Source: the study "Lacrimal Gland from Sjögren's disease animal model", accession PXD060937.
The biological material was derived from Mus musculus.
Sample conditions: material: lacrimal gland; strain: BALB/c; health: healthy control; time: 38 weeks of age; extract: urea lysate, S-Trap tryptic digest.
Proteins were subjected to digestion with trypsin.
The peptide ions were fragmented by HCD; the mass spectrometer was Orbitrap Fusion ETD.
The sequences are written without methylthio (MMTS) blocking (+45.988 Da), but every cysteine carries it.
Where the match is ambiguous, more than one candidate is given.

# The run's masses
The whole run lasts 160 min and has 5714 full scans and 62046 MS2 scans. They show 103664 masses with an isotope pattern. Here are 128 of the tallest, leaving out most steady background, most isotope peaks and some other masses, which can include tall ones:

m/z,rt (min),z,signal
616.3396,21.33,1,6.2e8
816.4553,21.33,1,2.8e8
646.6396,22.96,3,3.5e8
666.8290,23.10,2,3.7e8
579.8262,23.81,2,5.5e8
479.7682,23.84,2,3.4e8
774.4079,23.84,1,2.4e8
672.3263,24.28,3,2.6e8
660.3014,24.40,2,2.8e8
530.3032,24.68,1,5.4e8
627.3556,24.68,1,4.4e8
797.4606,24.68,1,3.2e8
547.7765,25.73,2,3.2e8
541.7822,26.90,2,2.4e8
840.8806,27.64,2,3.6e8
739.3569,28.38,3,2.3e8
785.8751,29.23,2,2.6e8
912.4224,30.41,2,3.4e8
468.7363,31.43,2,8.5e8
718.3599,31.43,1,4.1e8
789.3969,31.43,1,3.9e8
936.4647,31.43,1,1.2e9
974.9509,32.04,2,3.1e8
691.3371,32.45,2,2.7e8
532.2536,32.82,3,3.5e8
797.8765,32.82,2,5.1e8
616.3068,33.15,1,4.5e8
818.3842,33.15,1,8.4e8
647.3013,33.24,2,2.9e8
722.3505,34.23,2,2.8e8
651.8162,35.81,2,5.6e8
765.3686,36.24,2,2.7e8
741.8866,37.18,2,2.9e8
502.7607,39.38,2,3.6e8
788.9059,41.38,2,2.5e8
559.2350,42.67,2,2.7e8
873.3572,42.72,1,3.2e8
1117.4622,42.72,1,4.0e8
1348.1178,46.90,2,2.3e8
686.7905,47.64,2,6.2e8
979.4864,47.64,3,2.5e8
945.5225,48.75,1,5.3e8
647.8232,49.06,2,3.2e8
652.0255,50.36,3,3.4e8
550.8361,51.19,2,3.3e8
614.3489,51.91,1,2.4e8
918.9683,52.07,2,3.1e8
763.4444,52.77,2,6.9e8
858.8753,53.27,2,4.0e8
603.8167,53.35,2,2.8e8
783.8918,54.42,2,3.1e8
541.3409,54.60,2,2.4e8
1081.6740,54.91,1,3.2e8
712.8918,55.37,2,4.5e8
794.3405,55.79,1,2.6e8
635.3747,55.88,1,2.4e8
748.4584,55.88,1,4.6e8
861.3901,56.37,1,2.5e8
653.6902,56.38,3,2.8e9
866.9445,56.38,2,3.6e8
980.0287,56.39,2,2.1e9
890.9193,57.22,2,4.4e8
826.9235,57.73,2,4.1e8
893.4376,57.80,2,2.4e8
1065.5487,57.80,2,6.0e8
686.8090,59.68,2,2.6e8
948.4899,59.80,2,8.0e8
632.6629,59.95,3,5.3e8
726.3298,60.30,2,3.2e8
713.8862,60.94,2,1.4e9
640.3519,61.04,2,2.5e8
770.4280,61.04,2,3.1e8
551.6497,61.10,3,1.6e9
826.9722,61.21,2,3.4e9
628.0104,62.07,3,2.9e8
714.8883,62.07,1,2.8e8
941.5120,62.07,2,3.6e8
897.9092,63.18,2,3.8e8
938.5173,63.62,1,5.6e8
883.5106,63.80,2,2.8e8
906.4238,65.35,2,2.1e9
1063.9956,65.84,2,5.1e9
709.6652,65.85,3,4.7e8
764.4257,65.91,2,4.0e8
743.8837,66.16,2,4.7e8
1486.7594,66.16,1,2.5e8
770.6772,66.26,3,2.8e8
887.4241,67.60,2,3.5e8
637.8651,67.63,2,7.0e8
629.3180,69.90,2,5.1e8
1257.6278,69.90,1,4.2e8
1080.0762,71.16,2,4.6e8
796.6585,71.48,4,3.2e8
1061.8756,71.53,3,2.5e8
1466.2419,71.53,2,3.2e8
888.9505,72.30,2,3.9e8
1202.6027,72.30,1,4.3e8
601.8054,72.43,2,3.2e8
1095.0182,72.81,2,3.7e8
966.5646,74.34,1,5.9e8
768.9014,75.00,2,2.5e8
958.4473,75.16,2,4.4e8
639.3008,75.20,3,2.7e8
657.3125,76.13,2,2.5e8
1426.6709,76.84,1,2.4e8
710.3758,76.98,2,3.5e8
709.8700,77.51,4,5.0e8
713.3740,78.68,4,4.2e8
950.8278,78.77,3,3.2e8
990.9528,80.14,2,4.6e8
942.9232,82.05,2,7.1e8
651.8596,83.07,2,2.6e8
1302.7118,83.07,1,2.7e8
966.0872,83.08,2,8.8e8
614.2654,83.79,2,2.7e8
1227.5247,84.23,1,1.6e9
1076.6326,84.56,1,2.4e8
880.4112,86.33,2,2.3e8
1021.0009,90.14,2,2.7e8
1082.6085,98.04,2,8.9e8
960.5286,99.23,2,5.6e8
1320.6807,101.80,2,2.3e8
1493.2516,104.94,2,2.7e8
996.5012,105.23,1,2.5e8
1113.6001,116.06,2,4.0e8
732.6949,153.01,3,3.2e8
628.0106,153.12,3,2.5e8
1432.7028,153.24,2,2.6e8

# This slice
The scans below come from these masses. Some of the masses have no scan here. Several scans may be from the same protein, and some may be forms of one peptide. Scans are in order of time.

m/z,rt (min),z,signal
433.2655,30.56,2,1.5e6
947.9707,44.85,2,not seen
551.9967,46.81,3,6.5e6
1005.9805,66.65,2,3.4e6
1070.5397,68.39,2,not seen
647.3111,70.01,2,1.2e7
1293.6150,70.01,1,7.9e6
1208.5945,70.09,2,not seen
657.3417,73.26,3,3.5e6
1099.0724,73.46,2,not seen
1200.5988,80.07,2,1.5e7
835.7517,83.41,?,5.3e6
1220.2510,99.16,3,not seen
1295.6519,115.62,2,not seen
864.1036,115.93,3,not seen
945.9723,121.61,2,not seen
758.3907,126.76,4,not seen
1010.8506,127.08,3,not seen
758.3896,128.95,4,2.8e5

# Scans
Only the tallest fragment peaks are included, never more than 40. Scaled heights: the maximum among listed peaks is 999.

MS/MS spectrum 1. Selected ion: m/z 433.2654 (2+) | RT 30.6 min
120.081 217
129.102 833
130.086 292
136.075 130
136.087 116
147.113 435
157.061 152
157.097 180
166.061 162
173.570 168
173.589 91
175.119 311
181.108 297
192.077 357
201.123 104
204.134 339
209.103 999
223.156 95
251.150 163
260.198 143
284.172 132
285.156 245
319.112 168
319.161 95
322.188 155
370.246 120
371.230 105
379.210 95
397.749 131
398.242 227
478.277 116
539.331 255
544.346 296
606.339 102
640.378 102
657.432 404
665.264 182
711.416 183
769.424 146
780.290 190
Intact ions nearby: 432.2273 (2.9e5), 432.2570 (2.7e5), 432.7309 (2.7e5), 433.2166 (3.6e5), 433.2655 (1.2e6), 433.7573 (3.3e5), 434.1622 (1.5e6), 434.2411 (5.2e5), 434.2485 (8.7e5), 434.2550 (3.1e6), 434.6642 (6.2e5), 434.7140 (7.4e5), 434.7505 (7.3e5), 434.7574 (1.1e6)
Peak identities:
m/z 147.11: y1 +K
m/z 260.20: y2 +I
m/z 544.35: y5 +GVQ
m/z 657.43: y6 +L
m/z 397.75: y7^2 +H
m/z 209.10: b2 +AH
m/z 322.19: b3 +L
m/z 379.21: b4 +G
m/z 478.28: b5 +V
m/z 606.34: b6 +Q
m/z 129.10: y1-H2O
m/z 130.09: y1-NH3
m/z 370.25: y3-H2O
m/z 371.23: y3-NH3
m/z 181.11: a2
m/z 285.16: int GVQ
m/z 398.24: int LGVQ
Match: AHLGVQIK [very strong]
From: Dolichyl-diphosphooligosaccharide--protein glycosyltransferase subunit 1 (Rpn1, Q91YQ5)

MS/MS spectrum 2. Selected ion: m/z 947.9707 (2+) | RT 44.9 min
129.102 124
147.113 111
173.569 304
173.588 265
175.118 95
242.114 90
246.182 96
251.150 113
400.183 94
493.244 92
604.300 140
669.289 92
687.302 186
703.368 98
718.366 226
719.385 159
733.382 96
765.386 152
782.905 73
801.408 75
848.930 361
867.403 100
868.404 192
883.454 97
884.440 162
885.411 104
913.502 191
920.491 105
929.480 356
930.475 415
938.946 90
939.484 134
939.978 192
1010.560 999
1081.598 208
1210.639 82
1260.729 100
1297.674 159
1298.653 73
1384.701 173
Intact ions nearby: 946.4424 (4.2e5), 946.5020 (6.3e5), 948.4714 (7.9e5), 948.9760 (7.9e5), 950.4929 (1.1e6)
Peak identities:
m/z 147.11: y1 +K
m/z 246.18: y2 +V
m/z 604.30: y5 +NED
m/z 703.37: y6 +V
m/z 913.50: y8 +PL
m/z 1010.56: y9 +P
m/z 1081.60: y10 +A
m/z 1210.64: y11 +E
m/z 1297.67: y12 +S
m/z 1384.70: y13 +S
m/z 848.93: y17^2
m/z 885.41: b10
m/z 129.10: y1-H2O
m/z 493.24: b6-H2O
m/z 867.40: b10-H2O
m/z 242.11: int PGS
m/z 400.18: int PGSAS
Match: PTPGSASSEAPPLVNEDVK [very strong]
From: Dolichyl-diphosphooligosaccharide--protein glycosyltransferase subunit 1 (Rpn1, Q91YQ5)

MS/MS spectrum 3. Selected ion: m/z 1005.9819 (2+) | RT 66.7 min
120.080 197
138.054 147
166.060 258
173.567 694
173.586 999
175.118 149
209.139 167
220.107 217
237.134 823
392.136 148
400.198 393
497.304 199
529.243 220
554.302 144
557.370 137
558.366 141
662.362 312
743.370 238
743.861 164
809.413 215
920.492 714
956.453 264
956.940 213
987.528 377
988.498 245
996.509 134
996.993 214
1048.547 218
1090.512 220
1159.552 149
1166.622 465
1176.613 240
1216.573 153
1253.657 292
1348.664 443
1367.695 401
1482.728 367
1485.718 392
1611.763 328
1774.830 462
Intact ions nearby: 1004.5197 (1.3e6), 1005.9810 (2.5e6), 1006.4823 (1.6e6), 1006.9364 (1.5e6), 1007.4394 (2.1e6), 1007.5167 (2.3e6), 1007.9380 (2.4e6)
Peak identities:
m/z 175.12: y1 +R
m/z 809.41: y7
m/z 1166.62: y10 +PFL
m/z 1253.66: y11 +S
m/z 1367.70: y12 +N
m/z 1482.73: y13 +N(deam)
m/z 1611.76: y14 +E
m/z 1774.83: y15 +Y
m/z 956.45: y16^2 +H
m/z 237.13: b2 +VH
m/z 400.20: b3 +Y
m/z 529.24: b4 +E
m/z 209.14: a2
m/z 120.08: F immonium
Match: VHYEN(deam)NSPFLTITSMTR [strong]
From: Dolichyl-diphosphooligosaccharide--protein glycosyltransferase subunit 1 (Rpn1, Q91YQ5)

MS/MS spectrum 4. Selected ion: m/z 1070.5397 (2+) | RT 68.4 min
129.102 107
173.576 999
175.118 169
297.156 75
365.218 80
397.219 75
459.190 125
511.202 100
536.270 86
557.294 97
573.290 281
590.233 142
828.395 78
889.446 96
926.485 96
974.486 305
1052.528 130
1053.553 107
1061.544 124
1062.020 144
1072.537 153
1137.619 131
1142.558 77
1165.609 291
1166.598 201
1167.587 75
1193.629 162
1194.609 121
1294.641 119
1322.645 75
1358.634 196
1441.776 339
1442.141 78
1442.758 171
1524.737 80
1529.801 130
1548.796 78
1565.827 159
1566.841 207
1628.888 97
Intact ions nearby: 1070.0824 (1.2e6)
Peak identities:
m/z 511.20: y5
m/z 974.49: y10
m/z 1052.53: b9
m/z 1165.61: b10 +L
m/z 1529.80: b14
m/z 1628.89: b15 +V
m/z 129.10: y1-H2O
m/z 1358.63: y14-NH3
m/z 1137.62: a10
m/z 1061.54: p-NH3^2
m/z 365.22: int PPAV
Match: SRPYLFSNSLPPAVVGCASK picked at isotope +1 [weak]
From: 2-amino-3-ketobutyrate coenzyme A ligase, mitochondrial (Gcat, O88986), if the peptide is right

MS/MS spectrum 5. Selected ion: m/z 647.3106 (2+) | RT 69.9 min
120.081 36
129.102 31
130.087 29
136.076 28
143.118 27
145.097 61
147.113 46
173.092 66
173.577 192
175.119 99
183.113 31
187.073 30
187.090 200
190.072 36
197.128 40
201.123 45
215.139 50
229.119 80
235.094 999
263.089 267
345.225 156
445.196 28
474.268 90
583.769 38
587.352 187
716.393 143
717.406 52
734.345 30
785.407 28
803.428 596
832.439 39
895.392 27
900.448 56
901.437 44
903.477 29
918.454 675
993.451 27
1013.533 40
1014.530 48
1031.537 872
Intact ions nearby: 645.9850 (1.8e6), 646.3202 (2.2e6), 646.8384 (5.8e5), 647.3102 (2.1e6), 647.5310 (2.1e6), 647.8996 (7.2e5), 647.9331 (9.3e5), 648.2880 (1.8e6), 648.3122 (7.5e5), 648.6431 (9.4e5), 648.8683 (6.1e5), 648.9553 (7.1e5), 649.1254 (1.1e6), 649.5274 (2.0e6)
Peak identities:
m/z 175.12: y1 +R
m/z 345.23: y3 +GI
m/z 474.27: y4 +E
m/z 587.35: y5 +L
m/z 716.39: y6 +E
m/z 803.43: y7 +S
m/z 918.45: y8 +D
m/z 1031.54: y9 +L
m/z 263.09: b2 +CI
m/z 900.45: y8-H2O
m/z 1013.53: y9-H2O
m/z 235.09: a2
m/z 187.07: int EG
m/z 201.12: int LD-CO
m/z 229.12: int LD
m/z 445.20: int LDSE
m/z 1014.53: y9-H2O+i
Match: CILDSELEGIR [very strong]
From: 2-amino-3-ketobutyrate coenzyme A ligase, mitochondrial (Gcat, O88986)

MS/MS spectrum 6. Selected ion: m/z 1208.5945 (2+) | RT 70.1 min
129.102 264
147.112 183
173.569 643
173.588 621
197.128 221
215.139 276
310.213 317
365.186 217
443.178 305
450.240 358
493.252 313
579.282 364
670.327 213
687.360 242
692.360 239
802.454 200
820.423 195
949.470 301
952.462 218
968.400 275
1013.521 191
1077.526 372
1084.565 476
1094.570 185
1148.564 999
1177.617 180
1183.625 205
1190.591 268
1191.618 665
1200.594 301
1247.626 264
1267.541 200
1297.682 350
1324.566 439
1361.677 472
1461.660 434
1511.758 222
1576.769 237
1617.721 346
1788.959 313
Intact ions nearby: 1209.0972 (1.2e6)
Peak identities:
m/z 147.11: y1 +K
m/z 450.24: y4 +GM(ox)V
m/z 579.28: y5 +E
m/z 692.36: y6 +I
m/z 820.42: y7 +Q
m/z 949.47: y8 +E
m/z 1077.53: y9 +Q
m/z 1148.56: y10 +A
m/z 1247.63: y11 +V
m/z 1361.68: y12 +N
m/z 215.14: b2 +IT
m/z 129.10: y1-H2O
m/z 1013.52: y9-CH4SO
m/z 1084.57: y10-CH4SO
m/z 1297.68: y12-CH4SO
m/z 197.13: b2-H2O
m/z 310.21: b3-H2O
m/z 443.18: int PTED
Match: ITLEGPTEDVNVAQEQIEGM(ox)VK [very strong]
From: Vigilin (Hdlbp, Q8VDJ3)

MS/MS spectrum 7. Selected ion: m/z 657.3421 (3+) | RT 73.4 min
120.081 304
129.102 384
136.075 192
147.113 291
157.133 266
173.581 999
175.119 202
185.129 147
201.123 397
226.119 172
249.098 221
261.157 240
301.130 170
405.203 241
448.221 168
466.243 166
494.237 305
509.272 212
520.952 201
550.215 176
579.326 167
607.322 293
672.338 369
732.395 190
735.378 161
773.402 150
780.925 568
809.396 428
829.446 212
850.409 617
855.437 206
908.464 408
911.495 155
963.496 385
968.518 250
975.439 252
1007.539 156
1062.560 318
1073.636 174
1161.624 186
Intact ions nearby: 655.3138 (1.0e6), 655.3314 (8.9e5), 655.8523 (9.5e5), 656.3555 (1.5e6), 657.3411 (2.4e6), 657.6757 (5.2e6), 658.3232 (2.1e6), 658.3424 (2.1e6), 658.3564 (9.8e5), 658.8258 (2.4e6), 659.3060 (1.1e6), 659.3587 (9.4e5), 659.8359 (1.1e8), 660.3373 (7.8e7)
Peak identities:
m/z 147.11: y1 +K
m/z 261.16: y2 +N
m/z 509.27: y4 +TF
m/z 672.34: y5 +Y
m/z 809.40: y6 +H
m/z 405.20: y6^2
m/z 908.46: y7 +V
m/z 1007.54: y8 +V
m/z 494.24: b4
m/z 607.32: b5 +I
m/z 735.38: b6 +Q
m/z 850.41: b7 +D
m/z 963.50: b8 +I
m/z 1062.56: b9 +V
m/z 1161.62: b10 +V
m/z 855.44: b14^2
m/z 129.10: y1-H2O
m/z 201.12: a2
m/z 466.24: a4
m/z 579.33: a5
m/z 301.13: int HY
m/z 120.08: F immonium
m/z 136.08: Y immonium
Match: VEQHIQDIVVHYTFNK [very strong]
From: Dolichyl-diphosphooligosaccharide--protein glycosyltransferase subunit 1 (Rpn1, Q91YQ5)

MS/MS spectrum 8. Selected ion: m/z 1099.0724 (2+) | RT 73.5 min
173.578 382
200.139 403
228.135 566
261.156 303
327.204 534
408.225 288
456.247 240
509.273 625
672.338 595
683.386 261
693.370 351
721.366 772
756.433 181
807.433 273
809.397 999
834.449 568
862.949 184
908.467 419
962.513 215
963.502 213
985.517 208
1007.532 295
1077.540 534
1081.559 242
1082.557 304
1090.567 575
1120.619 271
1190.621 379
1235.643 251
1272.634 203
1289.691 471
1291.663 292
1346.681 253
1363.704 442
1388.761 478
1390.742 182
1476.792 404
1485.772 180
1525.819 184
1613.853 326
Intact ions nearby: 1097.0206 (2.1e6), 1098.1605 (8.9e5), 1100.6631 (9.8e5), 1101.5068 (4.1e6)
Against scan 7, the neutral mass is about 227.13 Da heavier. Recurring here: that scan's y2, y4, y5, y6, y7 and y8. Shifted by that mass: scan 7's b4 to 721.37 (b6 here), b5 to 834.45 (b7 here), b6 to 962.51 (b8 here), b7 to 1077.54 (b9 here), b8 to 1190.62 (b10 here).
Peak identities:
m/z 261.16: y2 +NK
m/z 408.23: y3 +F
m/z 509.27: y4 +T
m/z 672.34: y5 +Y
m/z 809.40: y6 +H
m/z 908.47: y7 +V
m/z 1007.53: y8 +V
m/z 1120.62: y9 +I
m/z 1235.64: y10 +D
m/z 1363.70: y11 +Q
m/z 1476.79: y12 +I
m/z 1613.85: y13 +H
m/z 807.43: y13^2
m/z 985.52: y16^2 +VEQ
m/z 228.14: b2 +NL
m/z 327.20: b3 +V
m/z 456.25: b4 +E
m/z 721.37: b6 +QH
m/z 834.45: b7 +I
m/z 962.51: b8 +Q
m/z 1077.54: b9 +D
m/z 1190.62: b10 +I
m/z 1289.69: b11 +V
m/z 1388.76: b12 +V
m/z 1525.82: b13 +H
m/z 1346.68: y11-NH3
m/z 862.95: y14-NH3^2
m/z 200.14: a2
m/z 693.37: a6
m/z 1090.57: p-NH3^2
Match: NLVEQHIQDIVVHYTFNK [very strong]
From: Dolichyl-diphosphooligosaccharide--protein glycosyltransferase subunit 1 (Rpn1, Q91YQ5)

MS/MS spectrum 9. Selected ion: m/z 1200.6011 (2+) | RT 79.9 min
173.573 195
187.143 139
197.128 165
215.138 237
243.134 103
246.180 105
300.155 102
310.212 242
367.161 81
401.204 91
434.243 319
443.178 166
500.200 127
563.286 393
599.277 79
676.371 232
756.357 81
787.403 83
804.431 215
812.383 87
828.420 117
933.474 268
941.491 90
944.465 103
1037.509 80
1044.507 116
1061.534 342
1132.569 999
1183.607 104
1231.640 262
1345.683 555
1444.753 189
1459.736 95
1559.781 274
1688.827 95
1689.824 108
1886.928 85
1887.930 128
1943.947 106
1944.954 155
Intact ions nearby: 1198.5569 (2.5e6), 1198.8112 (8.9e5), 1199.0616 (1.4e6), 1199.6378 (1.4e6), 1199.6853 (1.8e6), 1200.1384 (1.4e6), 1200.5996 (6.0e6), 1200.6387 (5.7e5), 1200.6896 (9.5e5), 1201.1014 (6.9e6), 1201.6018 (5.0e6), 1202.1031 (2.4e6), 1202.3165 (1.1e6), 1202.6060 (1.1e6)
Compared with scan 6, this peptide measures about 15.99 Da lighter. Recurring here: that scan's b2. Shifted by that mass: that scan's y4 to 434.24, y5 to 563.29, y6 to 676.37, y7 to 804.43, y8 to 933.47.
Peak identities:
m/z 246.18: y2 +VK
m/z 434.24: y4 +GM
m/z 563.29: y5 +E
m/z 676.37: y6 +I
m/z 804.43: y7 +Q
m/z 933.47: y8 +E
m/z 1061.53: y9 +Q
m/z 1132.57: y10 +A
m/z 1231.64: y11 +V
m/z 1345.68: y12 +N
m/z 1444.75: y13 +V
m/z 1559.78: y14 +D
m/z 1688.83: y15 +E
m/z 1886.93: y17 +PT
m/z 1943.95: y18 +G
m/z 215.14: b2 +IT
m/z 787.40: y7-NH3
m/z 1044.51: y9-NH3
m/z 197.13: b2-H2O
m/z 310.21: b3-H2O
m/z 187.14: a2
m/z 243.13: int LE
m/z 300.16: int LEG
m/z 401.20: int TLEG
m/z 443.18: int PTED
m/z 1689.82: y15+i
m/z 1887.93: y17+i
m/z 1944.95: y18+i
Match: ITLEGPTEDVNVAQEQIEGMVK [very strong]
From: Vigilin (Hdlbp, Q8VDJ3)

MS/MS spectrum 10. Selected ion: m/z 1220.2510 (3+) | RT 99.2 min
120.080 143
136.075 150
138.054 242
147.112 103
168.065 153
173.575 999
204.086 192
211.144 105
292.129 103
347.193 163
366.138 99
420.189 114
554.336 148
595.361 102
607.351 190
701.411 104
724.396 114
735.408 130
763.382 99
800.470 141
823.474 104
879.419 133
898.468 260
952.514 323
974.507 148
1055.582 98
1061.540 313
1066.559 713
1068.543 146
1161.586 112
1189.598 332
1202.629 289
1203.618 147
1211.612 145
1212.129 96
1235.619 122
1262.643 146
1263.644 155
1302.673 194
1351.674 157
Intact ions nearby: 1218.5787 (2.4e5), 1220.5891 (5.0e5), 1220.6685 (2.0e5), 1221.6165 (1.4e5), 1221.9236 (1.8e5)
Peak identities:
m/z 147.11: y1 +K
m/z 347.19: y3 +AE
m/z 607.35: y5 +FL
m/z 735.41: y6 +Q
m/z 898.47: y7 +Y
m/z 1061.54: y8 +Y
m/z 1189.60: y9 +Q
m/z 1302.67: y10 +I
m/z 595.36: b5
m/z 724.40: b6 +E
m/z 823.47: b7 +V
m/z 952.51: b8 +E
m/z 1066.56: b9 +N
m/z 1161.59: b10-H2O
m/z 211.14: int LP
m/z 292.13: int QY
m/z 120.08: F immonium
m/z 136.08: Y immonium
Match: IRLPDEVENP(ox)GMNSGMLEEDLIQYYQFLAEK picked at isotope +1 [weak]; or IRLPDEVENPGMNSGM(ox)LEEDLIQYYQFLAEK picked at isotope +1 [weak]
From: Protein sel-1 homolog 1 (Sel1l, Q9Z2G6)

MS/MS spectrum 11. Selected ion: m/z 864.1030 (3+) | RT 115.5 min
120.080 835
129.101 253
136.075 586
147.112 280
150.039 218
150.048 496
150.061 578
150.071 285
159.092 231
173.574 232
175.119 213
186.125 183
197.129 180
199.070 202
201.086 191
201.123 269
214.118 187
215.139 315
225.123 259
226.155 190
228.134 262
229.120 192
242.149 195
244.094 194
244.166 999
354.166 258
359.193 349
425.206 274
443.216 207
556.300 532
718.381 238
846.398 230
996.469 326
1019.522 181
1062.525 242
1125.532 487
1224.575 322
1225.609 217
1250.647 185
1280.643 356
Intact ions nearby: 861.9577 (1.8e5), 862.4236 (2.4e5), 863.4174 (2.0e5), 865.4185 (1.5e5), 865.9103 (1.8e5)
Peak identities:
m/z 147.11: y1 +K
m/z 244.17: y2 +P
m/z 359.19: y3 +D
m/z 718.38: y6 +M(ox)LV
m/z 996.47: y8 +DY
m/z 1125.53: y9 +E
m/z 1224.58: y10 +V
m/z 443.22: b4
m/z 556.30: b5 +L
m/z 129.10: y1-H2O
m/z 226.16: y2-H2O
m/z 225.12: b2-H2O
m/z 354.17: b3-H2O
m/z 425.21: b4-H2O
m/z 1250.65: b11-NH3
m/z 215.14: a2
m/z 186.13: int NV-CO
m/z 201.09: int EA
m/z 201.12: int VE-CO
m/z 214.12: int NV
m/z 228.13: int NL
m/z 229.12: int VE
m/z 242.15: int IQ
m/z 244.09: int EN
m/z 136.08: Y immonium
Match: ELEALIQNLENVVEDYM(ox)LVDPK [strong]
From: Vigilin (Hdlbp, Q8VDJ3)

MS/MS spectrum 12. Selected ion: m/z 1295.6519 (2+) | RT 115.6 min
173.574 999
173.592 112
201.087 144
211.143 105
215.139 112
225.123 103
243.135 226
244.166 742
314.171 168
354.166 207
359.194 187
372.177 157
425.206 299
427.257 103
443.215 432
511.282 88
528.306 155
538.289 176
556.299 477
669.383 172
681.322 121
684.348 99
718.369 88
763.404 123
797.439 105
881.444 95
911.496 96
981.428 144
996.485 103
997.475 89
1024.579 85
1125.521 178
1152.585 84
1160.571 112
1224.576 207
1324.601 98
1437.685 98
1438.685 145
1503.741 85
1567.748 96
The same neutral mass as scan 11, at another charge and at about the same time. Shared peaks include that scan's b4, b5, y2, y3, y6, y8, y9 and y10.
Peak identities:
m/z 244.17: y2 +PK
m/z 359.19: y3 +D
m/z 718.37: y6 +M(ox)LV
m/z 881.44: y7 +Y
m/z 996.49: y8 +D
m/z 1125.52: y9 +E
m/z 1224.58: y10 +V
m/z 1437.69: y12 +NV
m/z 243.14: b2 +EL
m/z 372.18: b3 +E
m/z 443.22: b4 +A
m/z 556.30: b5 +L
m/z 669.38: b6 +I
m/z 797.44: b7 +Q
m/z 911.50: b8 +N
m/z 1024.58: b9 +L
m/z 225.12: b2-H2O
m/z 354.17: b3-H2O
m/z 425.21: b4-H2O
m/z 538.29: b5-H2O
m/z 215.14: a2
m/z 528.31: a5
m/z 201.09: int EA
m/z 314.17: int LEA
m/z 427.26: int LEAL
m/z 1438.69: y12+i
Match: ELEALIQNLENVVEDYM(ox)LVDPK [very strong]
From: Vigilin (Hdlbp, Q8VDJ3)

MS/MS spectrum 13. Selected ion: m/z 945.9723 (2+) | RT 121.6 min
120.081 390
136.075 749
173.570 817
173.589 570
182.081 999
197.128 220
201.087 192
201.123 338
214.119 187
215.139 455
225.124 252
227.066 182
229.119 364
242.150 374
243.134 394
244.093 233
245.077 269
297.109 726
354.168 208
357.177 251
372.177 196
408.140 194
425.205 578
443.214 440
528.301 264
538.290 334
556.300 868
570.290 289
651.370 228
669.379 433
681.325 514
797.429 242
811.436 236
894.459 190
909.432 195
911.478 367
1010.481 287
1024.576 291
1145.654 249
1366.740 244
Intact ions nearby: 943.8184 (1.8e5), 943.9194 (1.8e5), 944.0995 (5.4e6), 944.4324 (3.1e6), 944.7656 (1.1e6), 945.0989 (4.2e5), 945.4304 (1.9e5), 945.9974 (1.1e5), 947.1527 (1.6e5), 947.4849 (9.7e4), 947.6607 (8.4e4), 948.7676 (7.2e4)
Against scan 11, this peptide measures about 699.36 Da lighter. The peaks in common include that scan's b4 and b5. Shifted by that mass: that scan's y8 to 297.11 (y2 here).
Peak identities:
m/z 182.08: y1 +Y
m/z 297.11: y2 +D
m/z 243.13: b2 +EL
m/z 372.18: b3 +E
m/z 443.21: b4 +A
m/z 556.30: b5 +L
m/z 669.38: b6 +I
m/z 797.43: b7 +Q
m/z 911.48: b8 +N
m/z 1024.58: b9 +L
m/z 1366.74: b12 +ENV
m/z 408.14: y3-H2O
m/z 225.12: b2-H2O
m/z 354.17: b3-H2O
m/z 425.21: b4-H2O
m/z 538.29: b5-H2O
m/z 651.37: b6-H2O
m/z 894.46: b8-NH3
m/z 215.14: a2
m/z 528.30: a5
m/z 201.09: int EA
m/z 201.12: int VE-CO
m/z 214.12: int NV
m/z 227.07: int ED-H2O
m/z 229.12: int VE
m/z 242.15: int IQ
m/z 244.09: int EN
m/z 245.08: int ED
m/z 357.18: int NLE
m/z 136.08: Y immonium
Match: ELEALIQNLENVVEDY [very strong]
From: Vigilin (Hdlbp, Q8VDJ3)

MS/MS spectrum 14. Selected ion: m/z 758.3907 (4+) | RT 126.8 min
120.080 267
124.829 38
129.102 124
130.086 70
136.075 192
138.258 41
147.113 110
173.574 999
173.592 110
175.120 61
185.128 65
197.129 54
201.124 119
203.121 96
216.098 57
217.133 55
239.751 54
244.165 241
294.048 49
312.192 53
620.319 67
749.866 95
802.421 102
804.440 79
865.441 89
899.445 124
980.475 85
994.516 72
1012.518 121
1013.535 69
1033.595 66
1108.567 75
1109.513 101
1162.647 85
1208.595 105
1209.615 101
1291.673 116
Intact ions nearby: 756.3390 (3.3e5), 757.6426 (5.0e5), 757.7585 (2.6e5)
Peak identities:
m/z 147.11: y1 +K
m/z 244.17: y2 +P
m/z 865.44: y7
m/z 980.48: y8 +D
m/z 1109.51: y9 +E
m/z 1208.60: y10 +V
m/z 899.45: b8
m/z 1012.52: b9 +L
m/z 129.10: y1-H2O
m/z 130.09: y1-NH3
m/z 994.52: b9-H2O
m/z 136.08: Y immonium
Match: EAQKELEALIQNLENVVEDYMLVDPK [strong]
From: Vigilin (Hdlbp, Q8VDJ3)

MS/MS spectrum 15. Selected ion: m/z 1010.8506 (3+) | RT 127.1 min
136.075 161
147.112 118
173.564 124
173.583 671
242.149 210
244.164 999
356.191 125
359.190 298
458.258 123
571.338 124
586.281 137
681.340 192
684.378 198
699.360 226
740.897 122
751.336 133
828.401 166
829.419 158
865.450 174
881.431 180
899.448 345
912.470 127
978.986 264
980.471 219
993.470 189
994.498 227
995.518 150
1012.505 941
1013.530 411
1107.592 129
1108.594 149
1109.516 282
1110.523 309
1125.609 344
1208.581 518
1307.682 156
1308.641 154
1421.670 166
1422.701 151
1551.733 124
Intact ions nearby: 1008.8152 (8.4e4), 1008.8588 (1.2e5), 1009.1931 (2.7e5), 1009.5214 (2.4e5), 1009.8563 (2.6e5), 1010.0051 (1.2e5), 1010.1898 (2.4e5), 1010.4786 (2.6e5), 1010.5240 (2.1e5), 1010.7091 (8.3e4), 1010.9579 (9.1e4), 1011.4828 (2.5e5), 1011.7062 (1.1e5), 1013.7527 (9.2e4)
The same neutral mass as scan 14, at another charge and at about the same time. Recurring here: that scan's b8, y1, y2, y7, y8, y9 and y10.
Peak identities:
m/z 147.11: y1 +K
m/z 244.16: y2 +P
m/z 359.19: y3 +D
m/z 458.26: y4 +V
m/z 571.34: y5 +L
m/z 865.45: y7 +YM
m/z 980.47: y8 +D
m/z 1109.52: y9 +E
m/z 1208.58: y10 +V
m/z 1421.67: y12 +NV
m/z 586.28: b5
m/z 699.36: b6 +L
m/z 828.40: b7 +E
m/z 899.45: b8 +A
m/z 1125.61: b10 +LI
m/z 740.90: b13^2 +QNL
m/z 684.38: y6-H2O
m/z 881.43: b8-H2O
m/z 1107.59: b10-H2O
m/z 1108.59: b10-NH3
m/z 242.15: int IQ
m/z 356.19: int IQN
m/z 136.08: Y immonium
m/z 1110.52: y9+i
Match: EAQKELEALIQNLENVVEDYMLVDPK [very strong]
From: Vigilin (Hdlbp, Q8VDJ3)

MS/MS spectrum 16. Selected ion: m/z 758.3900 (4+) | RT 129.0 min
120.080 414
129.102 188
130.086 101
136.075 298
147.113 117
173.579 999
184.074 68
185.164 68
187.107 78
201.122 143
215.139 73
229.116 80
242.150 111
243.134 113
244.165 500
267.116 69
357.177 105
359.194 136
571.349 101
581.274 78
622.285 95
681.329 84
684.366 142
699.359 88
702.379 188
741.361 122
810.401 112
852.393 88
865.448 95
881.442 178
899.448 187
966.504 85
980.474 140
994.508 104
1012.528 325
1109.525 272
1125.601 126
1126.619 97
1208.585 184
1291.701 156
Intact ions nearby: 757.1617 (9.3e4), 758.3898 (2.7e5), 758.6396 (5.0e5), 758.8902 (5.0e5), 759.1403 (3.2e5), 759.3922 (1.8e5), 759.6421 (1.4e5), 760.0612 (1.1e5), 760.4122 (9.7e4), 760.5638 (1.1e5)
Same neutral mass as scan 15, in a different charge state, but 2 min later. Recurring here: that scan's y1, y2, y3, y5, y7, y8, y9 and y10.
Peak identities:
m/z 147.11: y1 +K
m/z 244.17: y2 +P
m/z 359.19: y3 +D
m/z 571.35: y5 +LV
m/z 702.38: y6 +M
m/z 865.45: y7 +Y
m/z 980.47: y8 +D
m/z 1109.53: y9 +E
m/z 1208.59: y10 +V
m/z 699.36: b6
m/z 899.45: b8 +EA
m/z 1012.53: b9 +L
m/z 1125.60: b10 +I
m/z 684.37: b12^2 +QN
m/z 129.10: y1-H2O
m/z 130.09: y1-NH3
m/z 810.40: b7-H2O
m/z 881.44: b8-H2O
m/z 994.51: b9-H2O
m/z 201.12: int VE-CO
m/z 215.14: int EL-CO
m/z 229.12: int VE
m/z 242.15: int IQ
m/z 243.13: int EL
m/z 357.18: int NLE
m/z 136.08: Y immonium
Match: EAQKELEALIQNLENVVEDYMLVDPK [very strong]
From: Vigilin (Hdlbp, Q8VDJ3)

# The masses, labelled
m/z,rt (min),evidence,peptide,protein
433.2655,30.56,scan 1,AHLGVQIK,Rpn1
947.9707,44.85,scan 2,PTPGSASSEAPPLVNEDVK,Rpn1
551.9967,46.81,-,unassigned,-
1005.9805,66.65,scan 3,VHYEN(deam)NSPFLTITSMTR,Rpn1
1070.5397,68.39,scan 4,SRPYLFSNSLPPAVVGCASK picked at isotope +1 (uncertain),"Gcat, if the peptide is right"
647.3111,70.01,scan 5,CILDSELEGIR,Gcat
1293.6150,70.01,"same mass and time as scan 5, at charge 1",CILDSELEGIR,Gcat
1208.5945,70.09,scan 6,ITLEGPTEDVNVAQEQIEGM(ox)VK,Hdlbp
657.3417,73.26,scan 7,VEQHIQDIVVHYTFNK,Rpn1
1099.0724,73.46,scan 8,NLVEQHIQDIVVHYTFNK,Rpn1
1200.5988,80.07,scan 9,ITLEGPTEDVNVAQEQIEGMVK,Hdlbp
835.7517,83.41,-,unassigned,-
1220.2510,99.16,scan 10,IRLPDEVENP(ox)GMNSGMLEEDLIQYYQFLAEK picked at isotope +1 (site uncertain),Sel1l
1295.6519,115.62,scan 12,ELEALIQNLENVVEDYM(ox)LVDPK,Hdlbp
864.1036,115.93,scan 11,ELEALIQNLENVVEDYM(ox)LVDPK,Hdlbp
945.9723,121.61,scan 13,ELEALIQNLENVVEDY,Hdlbp
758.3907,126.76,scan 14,EAQKELEALIQNLENVVEDYMLVDPK,Hdlbp
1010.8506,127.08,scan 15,EAQKELEALIQNLENVVEDYMLVDPK,Hdlbp
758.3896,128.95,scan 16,EAQKELEALIQNLENVVEDYMLVDPK,Hdlbp

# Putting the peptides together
- Scans 1, 2, 3, 7 and 8: 5 peptides of Dolichyl-diphosphooligosaccharide--protein glycosyltransferase subunit 1 (Rpn1, Q91YQ5). These scans cover residues 20-38, 83-90, 217-233 and 416-433 of its 608 residues.
- Scans 6, 9, 11, 12, 13, 14, 15 and 16: 4 peptides of Vigilin (Hdlbp, Q8VDJ3). These scans cover residues 408-429 and 785-810 of its 1268 residues.